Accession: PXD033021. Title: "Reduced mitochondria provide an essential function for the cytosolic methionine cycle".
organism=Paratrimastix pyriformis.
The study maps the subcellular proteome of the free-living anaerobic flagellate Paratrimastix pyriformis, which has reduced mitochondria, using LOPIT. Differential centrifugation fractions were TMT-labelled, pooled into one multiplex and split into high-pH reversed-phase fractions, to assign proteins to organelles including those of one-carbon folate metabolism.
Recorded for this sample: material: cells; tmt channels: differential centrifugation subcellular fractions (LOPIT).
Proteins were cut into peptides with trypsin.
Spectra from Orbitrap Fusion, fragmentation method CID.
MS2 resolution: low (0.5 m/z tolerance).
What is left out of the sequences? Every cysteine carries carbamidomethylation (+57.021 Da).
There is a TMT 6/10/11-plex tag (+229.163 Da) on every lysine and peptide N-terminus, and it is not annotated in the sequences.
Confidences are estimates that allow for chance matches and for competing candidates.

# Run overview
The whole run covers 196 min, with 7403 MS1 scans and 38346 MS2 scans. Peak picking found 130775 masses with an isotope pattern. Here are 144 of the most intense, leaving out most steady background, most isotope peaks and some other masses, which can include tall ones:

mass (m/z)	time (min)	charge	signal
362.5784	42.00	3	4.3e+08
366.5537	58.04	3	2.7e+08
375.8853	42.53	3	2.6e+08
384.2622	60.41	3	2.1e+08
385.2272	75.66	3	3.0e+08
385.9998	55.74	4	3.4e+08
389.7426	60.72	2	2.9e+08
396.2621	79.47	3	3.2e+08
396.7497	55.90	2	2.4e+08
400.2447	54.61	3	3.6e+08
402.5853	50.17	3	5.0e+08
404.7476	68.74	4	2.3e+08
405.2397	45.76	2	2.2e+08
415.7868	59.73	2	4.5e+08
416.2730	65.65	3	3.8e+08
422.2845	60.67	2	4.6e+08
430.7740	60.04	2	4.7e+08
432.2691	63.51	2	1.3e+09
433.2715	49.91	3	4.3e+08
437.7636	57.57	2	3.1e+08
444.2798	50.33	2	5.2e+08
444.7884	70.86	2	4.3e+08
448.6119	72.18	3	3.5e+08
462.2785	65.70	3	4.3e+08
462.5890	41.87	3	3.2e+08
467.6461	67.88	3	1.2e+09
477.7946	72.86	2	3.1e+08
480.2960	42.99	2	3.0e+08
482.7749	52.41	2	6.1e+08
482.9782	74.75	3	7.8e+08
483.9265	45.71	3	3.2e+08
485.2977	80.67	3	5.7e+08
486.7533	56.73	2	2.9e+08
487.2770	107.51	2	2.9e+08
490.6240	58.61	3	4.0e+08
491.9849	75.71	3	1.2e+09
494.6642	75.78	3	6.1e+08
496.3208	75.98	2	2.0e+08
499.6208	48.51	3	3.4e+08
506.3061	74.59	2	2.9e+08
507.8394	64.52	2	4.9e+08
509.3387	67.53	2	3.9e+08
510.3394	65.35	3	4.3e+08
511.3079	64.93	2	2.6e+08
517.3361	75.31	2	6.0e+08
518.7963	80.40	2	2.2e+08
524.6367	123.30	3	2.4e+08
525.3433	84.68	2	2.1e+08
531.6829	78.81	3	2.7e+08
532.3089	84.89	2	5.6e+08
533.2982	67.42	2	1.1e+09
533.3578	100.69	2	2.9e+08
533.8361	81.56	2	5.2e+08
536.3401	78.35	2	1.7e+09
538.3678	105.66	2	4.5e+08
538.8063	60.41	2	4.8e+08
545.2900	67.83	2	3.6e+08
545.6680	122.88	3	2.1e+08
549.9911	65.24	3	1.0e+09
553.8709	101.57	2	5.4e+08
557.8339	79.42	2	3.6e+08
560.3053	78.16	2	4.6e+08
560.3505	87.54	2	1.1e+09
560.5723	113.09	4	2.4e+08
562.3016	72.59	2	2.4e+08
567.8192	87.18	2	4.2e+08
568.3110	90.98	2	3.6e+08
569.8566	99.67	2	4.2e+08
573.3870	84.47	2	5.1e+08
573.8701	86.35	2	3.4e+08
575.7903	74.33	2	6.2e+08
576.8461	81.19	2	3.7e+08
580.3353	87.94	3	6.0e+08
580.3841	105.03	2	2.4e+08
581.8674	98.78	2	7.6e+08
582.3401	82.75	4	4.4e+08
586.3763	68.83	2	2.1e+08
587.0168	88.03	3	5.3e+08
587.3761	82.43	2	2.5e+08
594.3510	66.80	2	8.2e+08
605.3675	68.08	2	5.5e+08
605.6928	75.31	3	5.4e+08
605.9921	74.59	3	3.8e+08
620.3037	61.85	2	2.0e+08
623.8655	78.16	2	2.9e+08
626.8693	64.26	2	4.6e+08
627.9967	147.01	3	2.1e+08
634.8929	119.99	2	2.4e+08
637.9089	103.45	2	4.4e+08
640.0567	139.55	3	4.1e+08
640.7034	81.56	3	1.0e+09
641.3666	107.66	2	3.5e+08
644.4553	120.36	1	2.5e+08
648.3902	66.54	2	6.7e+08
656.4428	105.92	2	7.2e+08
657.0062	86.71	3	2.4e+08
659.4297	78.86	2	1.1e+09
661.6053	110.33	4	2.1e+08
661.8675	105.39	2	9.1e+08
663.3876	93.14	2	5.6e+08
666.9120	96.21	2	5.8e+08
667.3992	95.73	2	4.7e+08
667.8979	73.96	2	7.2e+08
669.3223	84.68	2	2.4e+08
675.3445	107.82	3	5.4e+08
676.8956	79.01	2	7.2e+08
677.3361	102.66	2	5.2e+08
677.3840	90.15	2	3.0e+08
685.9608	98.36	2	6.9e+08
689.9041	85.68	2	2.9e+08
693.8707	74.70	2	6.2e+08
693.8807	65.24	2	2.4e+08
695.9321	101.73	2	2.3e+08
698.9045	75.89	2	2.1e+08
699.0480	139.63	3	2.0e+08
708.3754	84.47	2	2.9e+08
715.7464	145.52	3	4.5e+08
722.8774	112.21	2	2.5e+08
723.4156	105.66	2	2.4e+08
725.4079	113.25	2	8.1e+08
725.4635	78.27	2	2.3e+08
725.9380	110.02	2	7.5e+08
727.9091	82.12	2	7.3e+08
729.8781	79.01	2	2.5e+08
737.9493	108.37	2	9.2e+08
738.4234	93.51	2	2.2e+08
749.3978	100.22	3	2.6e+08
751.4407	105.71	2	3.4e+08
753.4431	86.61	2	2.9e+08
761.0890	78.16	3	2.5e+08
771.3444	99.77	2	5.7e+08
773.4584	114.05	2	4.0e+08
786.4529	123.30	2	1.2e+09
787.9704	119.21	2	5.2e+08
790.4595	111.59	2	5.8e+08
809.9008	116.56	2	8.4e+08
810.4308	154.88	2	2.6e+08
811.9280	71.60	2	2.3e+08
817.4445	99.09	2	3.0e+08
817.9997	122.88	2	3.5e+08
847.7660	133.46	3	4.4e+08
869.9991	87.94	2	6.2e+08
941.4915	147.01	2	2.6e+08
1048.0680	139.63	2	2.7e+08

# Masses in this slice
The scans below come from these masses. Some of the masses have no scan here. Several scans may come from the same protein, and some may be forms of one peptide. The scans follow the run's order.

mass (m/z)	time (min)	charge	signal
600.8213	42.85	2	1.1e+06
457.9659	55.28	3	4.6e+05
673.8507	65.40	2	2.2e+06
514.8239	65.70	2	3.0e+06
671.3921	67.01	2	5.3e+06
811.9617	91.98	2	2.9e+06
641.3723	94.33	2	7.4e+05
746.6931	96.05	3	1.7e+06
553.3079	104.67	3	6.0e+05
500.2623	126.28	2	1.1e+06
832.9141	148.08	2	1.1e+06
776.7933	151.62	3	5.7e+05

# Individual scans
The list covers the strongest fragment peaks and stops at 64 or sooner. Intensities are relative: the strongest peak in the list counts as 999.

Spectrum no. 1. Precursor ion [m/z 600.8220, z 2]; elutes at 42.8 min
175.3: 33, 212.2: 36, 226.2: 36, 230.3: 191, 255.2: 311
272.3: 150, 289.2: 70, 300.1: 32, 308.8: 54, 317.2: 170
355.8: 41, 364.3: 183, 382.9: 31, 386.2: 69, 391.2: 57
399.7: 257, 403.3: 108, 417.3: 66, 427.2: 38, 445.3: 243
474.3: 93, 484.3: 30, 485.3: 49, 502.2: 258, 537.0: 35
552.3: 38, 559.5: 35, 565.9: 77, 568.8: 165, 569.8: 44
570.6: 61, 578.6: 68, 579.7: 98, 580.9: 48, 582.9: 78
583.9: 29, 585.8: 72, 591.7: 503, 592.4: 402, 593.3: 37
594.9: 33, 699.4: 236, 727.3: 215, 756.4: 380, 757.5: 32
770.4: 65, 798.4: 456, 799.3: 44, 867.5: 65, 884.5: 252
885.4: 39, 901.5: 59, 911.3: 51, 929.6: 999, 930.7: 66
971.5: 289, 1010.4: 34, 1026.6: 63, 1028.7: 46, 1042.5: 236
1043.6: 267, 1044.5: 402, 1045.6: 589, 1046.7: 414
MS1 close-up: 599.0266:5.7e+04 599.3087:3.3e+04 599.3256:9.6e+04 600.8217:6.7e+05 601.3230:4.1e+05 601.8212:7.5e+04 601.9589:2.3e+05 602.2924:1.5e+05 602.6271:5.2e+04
Assignment: SQGPQAMPR - 99%
Interpreted peaks:
y2	272.3
a1	289.2
b1	317.2
y3-NH3	386.2
y3	403.3
a2	417.3
b2-H2O	427.2
b2	445.3
y4 or a3	474.3
b3-H2O	484.3
b3-NH3	485.3
b3	502.2
precursor-H2O^2	591.7
y6	699.4
b5	727.3
y7	756.4
y7+i	757.5
a6	770.4
b6	798.4
b6+i	799.3
y8-NH3	867.5
y8	884.5
y8+i	885.4
a7	901.5
b7	929.6
b7+i	930.7
b8	1026.6

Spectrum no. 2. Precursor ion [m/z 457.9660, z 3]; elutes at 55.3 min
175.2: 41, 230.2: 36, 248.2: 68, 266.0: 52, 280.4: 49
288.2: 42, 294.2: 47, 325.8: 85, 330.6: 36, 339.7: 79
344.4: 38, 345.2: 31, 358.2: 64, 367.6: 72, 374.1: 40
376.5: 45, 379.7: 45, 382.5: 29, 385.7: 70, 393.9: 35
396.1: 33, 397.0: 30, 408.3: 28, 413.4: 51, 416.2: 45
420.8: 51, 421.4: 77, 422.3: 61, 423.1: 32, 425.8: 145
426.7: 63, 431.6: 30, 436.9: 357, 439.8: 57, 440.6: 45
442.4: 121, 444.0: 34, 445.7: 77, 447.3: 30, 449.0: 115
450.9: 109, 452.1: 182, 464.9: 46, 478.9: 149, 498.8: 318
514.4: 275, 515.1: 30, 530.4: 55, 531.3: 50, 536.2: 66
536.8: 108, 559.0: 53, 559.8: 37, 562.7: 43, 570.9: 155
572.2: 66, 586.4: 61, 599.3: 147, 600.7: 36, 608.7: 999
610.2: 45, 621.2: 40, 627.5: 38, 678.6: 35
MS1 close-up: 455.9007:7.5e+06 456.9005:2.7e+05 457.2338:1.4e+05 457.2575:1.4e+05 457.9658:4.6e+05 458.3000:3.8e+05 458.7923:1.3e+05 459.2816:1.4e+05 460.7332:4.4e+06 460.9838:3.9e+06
Assignment: KQAGIAIGR - 95%
Interpreted peaks:
y1	175.2
y4	416.2
precursor-H2O^3	452.1
b5^2	478.9
b6^2	514.4
b7^2	570.9
y6	586.4
b8^2	599.3

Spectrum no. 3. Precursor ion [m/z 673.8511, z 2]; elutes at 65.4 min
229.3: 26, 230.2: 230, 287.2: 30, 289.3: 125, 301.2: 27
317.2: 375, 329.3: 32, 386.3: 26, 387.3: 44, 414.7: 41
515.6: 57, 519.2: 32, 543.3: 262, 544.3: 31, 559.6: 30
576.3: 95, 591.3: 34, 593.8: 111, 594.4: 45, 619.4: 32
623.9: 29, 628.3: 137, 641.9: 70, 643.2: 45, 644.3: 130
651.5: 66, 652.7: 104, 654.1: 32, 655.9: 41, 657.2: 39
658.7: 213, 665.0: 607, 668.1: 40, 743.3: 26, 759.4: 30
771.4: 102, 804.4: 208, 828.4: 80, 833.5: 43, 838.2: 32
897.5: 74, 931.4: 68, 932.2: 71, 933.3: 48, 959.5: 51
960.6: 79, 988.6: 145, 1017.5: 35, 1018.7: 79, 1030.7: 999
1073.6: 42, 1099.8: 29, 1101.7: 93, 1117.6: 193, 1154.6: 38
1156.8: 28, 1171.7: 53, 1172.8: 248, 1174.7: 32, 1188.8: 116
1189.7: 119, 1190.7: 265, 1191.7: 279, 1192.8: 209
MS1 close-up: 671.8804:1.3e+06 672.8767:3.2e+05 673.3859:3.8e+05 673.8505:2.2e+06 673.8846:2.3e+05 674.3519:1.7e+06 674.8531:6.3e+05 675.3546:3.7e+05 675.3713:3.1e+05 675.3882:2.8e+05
Assignment: SPEEVGCIAR - 90%
Interpreted peaks:
a1	289.3
b1	317.2
a2	386.3
y4	519.2
b3	543.3
b3+i	544.3
y5	576.3
a4	644.3
precursor-H2O^2	665.0
b5	771.4
y7	804.4
b6	828.4
b7	988.6
y9	1030.7
b8	1101.7
b9-H2O	1154.6

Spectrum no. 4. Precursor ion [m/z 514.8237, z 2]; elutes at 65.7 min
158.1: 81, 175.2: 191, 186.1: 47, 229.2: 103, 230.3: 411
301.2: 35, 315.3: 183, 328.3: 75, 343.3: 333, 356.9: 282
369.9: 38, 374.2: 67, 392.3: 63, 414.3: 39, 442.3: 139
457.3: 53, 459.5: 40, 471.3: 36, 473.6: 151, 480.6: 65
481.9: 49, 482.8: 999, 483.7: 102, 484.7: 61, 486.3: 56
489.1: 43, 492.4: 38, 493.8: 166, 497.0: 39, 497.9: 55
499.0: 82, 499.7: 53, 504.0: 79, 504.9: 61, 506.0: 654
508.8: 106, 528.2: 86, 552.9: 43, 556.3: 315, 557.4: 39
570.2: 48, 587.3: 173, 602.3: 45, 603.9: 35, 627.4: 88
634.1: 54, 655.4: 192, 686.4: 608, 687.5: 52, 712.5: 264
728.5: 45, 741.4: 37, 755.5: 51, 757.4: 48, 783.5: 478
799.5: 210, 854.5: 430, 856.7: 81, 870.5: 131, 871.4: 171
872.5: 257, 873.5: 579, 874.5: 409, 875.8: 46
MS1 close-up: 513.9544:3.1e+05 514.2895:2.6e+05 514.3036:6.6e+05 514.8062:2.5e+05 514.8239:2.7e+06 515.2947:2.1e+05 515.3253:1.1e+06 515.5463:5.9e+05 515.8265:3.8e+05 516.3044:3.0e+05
Assignment: IVNVGAAR - 98%
Interpreted peaks:
y1-NH3	158.1
y1	175.2
y2-NH3	229.2
a1	315.3
b1	343.3
y4	374.2
a2	414.3
b2	442.3
precursor-H2O^2	506.0
b3	556.3
b3+i	557.4
y6-NH3	570.2
y6	587.3
a4	627.4
b4	655.4
y7	686.4
y7+i	687.5
b5	712.5
a6	755.5
b6	783.5
b7	854.5

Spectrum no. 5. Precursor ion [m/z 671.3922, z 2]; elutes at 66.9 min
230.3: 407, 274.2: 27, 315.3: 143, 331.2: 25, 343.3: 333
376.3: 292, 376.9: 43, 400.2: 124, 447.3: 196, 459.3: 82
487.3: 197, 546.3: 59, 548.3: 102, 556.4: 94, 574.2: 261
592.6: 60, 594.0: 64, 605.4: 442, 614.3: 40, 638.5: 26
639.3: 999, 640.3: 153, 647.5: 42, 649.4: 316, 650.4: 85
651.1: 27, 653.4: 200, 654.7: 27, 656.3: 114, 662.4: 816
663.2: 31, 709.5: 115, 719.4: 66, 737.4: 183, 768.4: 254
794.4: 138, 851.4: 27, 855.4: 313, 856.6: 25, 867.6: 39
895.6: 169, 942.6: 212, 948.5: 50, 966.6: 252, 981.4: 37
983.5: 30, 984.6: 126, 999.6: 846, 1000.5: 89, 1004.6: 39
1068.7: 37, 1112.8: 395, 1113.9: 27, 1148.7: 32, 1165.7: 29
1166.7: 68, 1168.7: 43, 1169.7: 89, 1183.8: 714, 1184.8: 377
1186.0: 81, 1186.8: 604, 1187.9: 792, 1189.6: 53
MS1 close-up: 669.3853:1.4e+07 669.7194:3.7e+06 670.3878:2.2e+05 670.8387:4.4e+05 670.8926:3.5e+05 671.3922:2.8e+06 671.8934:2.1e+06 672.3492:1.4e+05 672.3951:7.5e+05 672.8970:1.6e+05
Assignment: LGSSYGTAK - 99%
Interpreted peaks:
a1	315.3
b1	343.3
y1	376.3
b2	400.2
y2	447.3
a3	459.3
b3	487.3
a4	546.3
y3	548.3
b4-H2O	556.4
b4	574.2
y4	605.4
precursor-H2O^2	662.4
b5-H2O	719.4
b5	737.4
y5	768.4
b6	794.4
y6	855.4
y6+i	856.6
b7	895.6
y7	942.6
b8-H2O	948.5
b8	966.6
y8	999.6
y8+i	1000.5

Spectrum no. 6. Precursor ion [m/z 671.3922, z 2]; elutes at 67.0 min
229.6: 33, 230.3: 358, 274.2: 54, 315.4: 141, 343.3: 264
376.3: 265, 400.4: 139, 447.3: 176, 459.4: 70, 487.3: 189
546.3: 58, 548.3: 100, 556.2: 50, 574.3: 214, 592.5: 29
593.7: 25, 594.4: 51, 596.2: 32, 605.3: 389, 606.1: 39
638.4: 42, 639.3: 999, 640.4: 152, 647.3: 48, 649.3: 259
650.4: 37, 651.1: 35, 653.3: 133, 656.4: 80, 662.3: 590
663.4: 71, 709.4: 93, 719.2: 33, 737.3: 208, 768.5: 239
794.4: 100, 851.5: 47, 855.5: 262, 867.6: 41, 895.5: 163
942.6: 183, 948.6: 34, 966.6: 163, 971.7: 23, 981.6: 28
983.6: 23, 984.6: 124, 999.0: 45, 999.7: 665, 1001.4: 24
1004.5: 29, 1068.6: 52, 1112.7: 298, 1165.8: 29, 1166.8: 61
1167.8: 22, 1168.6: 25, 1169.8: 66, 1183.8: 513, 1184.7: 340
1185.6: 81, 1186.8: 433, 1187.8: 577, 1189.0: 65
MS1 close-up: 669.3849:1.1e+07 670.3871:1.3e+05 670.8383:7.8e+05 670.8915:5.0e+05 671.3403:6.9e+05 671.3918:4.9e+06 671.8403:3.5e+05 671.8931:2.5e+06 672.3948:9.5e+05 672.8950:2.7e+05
The same precursor as scan 5 and at about the same time. Shared peaks include that scan's y1, y2, y3, y4, y5, y6, y7 and y8.
Assignment: LGSSYGTAK - 99%
Interpreted peaks:
a1	315.4
b1	343.3
y1	376.3
b2	400.4
y2	447.3
a3	459.4
b3	487.3
y3	548.3
b4	574.3
y4	605.3
y4+i	606.1
precursor-H2O^2	662.3
a5	709.4
b5	737.3
y5	768.5
b6	794.4
y6	855.5
a7	867.6
b7	895.5
y7	942.6
b8-H2O	948.6
b8	966.6
y8-H2O	981.6
y8	999.7

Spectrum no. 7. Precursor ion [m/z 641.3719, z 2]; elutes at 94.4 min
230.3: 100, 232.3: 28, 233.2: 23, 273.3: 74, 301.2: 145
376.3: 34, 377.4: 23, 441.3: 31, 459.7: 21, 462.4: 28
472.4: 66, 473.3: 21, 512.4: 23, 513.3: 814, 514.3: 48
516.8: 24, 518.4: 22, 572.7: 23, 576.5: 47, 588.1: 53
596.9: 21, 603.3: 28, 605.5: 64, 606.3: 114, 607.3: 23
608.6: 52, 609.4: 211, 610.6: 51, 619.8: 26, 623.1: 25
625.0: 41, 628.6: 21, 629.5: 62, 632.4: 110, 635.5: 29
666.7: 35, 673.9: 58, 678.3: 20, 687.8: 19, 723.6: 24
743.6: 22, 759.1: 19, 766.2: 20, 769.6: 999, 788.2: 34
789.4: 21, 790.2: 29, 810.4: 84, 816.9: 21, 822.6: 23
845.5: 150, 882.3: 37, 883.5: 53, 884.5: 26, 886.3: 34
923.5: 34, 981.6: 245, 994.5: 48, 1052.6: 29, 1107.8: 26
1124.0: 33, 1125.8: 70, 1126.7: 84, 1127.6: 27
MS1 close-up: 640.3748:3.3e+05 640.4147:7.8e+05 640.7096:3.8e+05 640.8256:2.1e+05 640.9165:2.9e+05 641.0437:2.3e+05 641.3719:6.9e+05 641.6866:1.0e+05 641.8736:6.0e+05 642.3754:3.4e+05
Assignment: APDPAELALR - 98%
Interpreted peaks:
a1	273.3
b1	301.2
y4	472.4
y4+i	473.3
b3	513.3
b3+i	514.3
precursor-H2O^2	632.4
y7	769.6
b6	810.4
b7	923.5
y9	981.6
b8	994.5
b9	1107.8

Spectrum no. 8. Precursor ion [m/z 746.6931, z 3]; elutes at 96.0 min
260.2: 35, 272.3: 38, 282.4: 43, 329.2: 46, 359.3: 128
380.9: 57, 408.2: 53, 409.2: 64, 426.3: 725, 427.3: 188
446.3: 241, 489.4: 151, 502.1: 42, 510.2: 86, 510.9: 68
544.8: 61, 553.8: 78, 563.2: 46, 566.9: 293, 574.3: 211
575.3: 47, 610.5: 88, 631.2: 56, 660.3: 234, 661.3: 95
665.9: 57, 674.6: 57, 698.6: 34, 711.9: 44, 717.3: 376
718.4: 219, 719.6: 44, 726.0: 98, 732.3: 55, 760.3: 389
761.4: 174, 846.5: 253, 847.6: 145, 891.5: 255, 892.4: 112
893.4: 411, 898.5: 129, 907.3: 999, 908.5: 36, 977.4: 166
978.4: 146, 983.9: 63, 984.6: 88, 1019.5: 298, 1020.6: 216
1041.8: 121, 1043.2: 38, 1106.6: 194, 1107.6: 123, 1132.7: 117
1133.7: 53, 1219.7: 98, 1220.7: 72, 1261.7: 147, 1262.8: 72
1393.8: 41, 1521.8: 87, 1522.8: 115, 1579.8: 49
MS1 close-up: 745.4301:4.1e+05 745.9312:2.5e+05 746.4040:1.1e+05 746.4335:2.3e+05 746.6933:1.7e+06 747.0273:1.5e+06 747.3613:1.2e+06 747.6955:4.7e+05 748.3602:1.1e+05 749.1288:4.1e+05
Assignment: SEQWMQLEMEGPHPGPR - 99%
Interpreted peaks:
y2	272.3
y5^2	282.4
y3	329.2
y7^2	359.3
y4-H2O	408.2
y4-NH3	409.2
y4	426.3
y4+i	427.3
b2	446.3
y9^2	489.4
y10-H2O^2	544.8
y10^2	553.8
b7^2	566.9
b3	574.3
b3+i	575.3
y11^2	610.5
y6	660.3
y6+i	661.3
y12^2	674.6
y7	717.3
y7+i	718.4
b4	760.3
y8	846.5
y8+i	847.6
b5	891.5
b5+i	892.4
b13^2	907.3
y9	977.4
b15^2	983.9
b6	1019.5
b6+i	1020.6
y10	1106.6
y10+i	1107.6
b7	1132.7
b7+i	1133.7
y11	1219.7
y11+i	1220.7
b8	1261.7
b8+i	1262.8
b10	1521.8

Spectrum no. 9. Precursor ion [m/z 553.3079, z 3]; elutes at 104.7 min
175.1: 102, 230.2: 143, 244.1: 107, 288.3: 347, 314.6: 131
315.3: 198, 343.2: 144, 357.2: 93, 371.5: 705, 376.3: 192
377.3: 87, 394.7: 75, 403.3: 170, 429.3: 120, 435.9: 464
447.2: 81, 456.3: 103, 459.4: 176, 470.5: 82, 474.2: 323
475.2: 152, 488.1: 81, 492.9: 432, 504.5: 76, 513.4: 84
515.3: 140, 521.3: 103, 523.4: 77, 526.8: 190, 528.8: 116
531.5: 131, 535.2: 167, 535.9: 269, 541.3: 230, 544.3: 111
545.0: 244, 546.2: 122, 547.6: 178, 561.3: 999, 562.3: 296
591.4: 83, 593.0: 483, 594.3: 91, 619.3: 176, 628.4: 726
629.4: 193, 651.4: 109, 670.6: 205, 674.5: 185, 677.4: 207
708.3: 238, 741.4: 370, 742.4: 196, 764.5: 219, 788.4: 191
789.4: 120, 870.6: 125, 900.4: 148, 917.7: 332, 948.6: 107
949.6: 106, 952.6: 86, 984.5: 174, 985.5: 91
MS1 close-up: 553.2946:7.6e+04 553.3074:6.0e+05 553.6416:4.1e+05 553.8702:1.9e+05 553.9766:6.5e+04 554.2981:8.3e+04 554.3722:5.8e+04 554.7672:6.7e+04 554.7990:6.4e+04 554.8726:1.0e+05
Assignment: AGAQAIENISADLR - 99%
Interpreted peaks:
y1	175.1
y2	288.3
y7^2	394.7
y3	403.3
b3	429.3
b7^2	435.9
y8^2	459.4
y4	474.2
b8^2	492.9
y5-NH3	544.3
precursor-H2O^3	547.6
y5	561.3
y5+i	562.3
b10^2	593.0
b5 or b11^2	628.4
y6	674.5
b6	741.4
y7	788.4
y7+i	789.4
b8	984.5
b8+i	985.5

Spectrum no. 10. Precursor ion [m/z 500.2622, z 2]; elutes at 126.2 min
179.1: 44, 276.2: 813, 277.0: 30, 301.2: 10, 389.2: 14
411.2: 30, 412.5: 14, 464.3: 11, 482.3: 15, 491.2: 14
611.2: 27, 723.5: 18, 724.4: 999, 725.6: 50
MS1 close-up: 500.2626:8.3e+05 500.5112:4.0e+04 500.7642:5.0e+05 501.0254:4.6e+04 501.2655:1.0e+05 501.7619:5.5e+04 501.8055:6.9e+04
Assignment: none found

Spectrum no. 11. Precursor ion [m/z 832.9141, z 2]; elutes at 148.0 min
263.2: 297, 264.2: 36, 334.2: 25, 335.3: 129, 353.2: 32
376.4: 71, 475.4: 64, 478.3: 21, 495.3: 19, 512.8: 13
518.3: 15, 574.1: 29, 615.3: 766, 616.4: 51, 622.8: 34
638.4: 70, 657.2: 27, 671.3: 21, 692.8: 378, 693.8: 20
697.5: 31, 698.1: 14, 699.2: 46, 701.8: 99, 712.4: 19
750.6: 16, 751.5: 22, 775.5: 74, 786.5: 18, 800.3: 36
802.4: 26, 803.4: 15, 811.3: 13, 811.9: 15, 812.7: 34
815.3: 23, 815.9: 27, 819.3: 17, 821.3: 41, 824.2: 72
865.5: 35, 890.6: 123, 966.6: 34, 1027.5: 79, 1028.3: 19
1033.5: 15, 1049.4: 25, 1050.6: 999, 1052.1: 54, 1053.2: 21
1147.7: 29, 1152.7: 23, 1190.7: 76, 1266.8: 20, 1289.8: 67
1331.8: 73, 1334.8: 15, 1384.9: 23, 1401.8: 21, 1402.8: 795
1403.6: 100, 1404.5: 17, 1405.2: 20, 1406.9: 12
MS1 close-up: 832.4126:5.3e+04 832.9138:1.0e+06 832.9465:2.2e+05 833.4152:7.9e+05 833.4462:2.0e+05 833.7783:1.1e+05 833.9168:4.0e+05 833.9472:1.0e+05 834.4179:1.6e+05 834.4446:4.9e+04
Assignment: TFPSDLCPPSAPF - 99%
Interpreted peaks:
y2	263.2
y3	334.2
b2	478.3
y5	518.3
y6	615.3
y6+i	616.4
y7	775.5
precursor-H2O^2	824.2
b6	890.6
b7	1050.6
b8	1147.7
b10	1331.8
b11-H2O	1384.9
b11	1402.8
b11+i	1403.6

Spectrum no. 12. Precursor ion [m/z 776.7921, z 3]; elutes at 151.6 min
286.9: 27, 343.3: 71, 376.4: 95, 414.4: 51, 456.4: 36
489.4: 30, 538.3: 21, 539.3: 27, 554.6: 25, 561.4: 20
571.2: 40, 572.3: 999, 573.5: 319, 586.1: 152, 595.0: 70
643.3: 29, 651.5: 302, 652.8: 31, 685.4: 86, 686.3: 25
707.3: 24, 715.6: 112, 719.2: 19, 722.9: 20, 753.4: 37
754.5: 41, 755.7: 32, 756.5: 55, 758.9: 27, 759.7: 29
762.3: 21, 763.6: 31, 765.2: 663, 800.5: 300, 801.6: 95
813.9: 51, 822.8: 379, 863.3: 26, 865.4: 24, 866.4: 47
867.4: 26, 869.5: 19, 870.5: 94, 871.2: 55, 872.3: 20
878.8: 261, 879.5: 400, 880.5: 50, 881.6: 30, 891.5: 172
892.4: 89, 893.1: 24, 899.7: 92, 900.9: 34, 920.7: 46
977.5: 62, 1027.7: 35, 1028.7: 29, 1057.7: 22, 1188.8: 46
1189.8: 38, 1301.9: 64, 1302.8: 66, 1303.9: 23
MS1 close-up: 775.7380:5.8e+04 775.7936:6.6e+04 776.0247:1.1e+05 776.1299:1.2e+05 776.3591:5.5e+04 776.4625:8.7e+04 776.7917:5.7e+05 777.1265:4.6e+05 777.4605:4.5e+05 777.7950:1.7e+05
Assignment: AIFSNEPSLLQVDLPVK - 99%
Interpreted peaks:
y3^2	286.9
y4^2	343.3
y1	376.4
b2	414.4
b8^2	538.3
b3	561.4
y3	572.3
y3+i	573.5
b9-H2O^2	586.1
b9^2	595.0
b10^2	651.5
y4	685.4
y4+i	686.3
b11^2	715.6
b12^2	765.2
y5	800.5
y5+i	801.6
b13^2	822.8
b14^2	878.8
b6	891.5
b6+i	892.4
y6	899.7
y7	1027.7
y7+i	1028.7
b9	1188.8
b9+i	1189.8
b10	1301.9
b10+i	1302.8

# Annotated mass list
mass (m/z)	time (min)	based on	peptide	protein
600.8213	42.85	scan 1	SQGPQAMPR	Serine/threonine-protein phosphatase (A0ABQ8UK64)
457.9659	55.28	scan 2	KQAGIAIGR	Pre-mRNA-splicing factor ini1 (A0ABQ8UFX3)
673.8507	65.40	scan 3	SPEEVGCIAR	Protein kinase domain-containing protein (A0ABQ8URF8)
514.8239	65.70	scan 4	IVNVGAAR	Pre-mRNA-splicing factor ini1 (A0ABQ8UFX3)
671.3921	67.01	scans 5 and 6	LGSSYGTAK	V-type proton ATPase proteolipid subunit (A0ABQ8UAF8)
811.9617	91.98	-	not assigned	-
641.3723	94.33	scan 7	APDPAELALR	Protein kinase domain-containing protein (A0ABQ8URF8)
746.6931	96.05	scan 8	SEQWMQLEMEGPHPGPR	Serine/threonine-protein phosphatase (A0ABQ8UK64)
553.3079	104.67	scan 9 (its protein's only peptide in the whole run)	AGAQAIENISADLR	RNA 3'-terminal-phosphate cyclase (ATP) (A0ABQ8UYE8) (rests on one peptide)
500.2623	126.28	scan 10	not assigned	-
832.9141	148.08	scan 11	TFPSDLCPPSAPF	V-type proton ATPase proteolipid subunit (A0ABQ8UAF8)
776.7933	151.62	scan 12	AIFSNEPSLLQVDLPVK	Serine/threonine-protein phosphatase (A0ABQ8UK64)

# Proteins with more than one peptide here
- Scans 1, 8 and 12: 3 peptides of Serine/threonine-protein phosphatase (PAPYR_4344, A0ABQ8UK64). These scans cover residues 148-156, 352-368 and 612-628 of its 1091 residues.
- Scans 2 and 4: 2 peptides of Pre-mRNA-splicing factor ini1 (PAPYR_6132, A0ABQ8UFX3). These scans cover residues 86-94 and 161-168 of its 185 residues.
- Scans 3 and 7: 2 peptides of Protein kinase domain-containing protein (PAPYR_2555, A0ABQ8URF8). These scans cover residues 509-518 and 678-687 of its 842 residues.
- Scans 5, 6 and 11: 2 peptides of V-type proton ATPase proteolipid subunit (PAPYR_8582, A0ABQ8UAF8). These scans cover residues 2-14 and 29-37 of its 161 residues.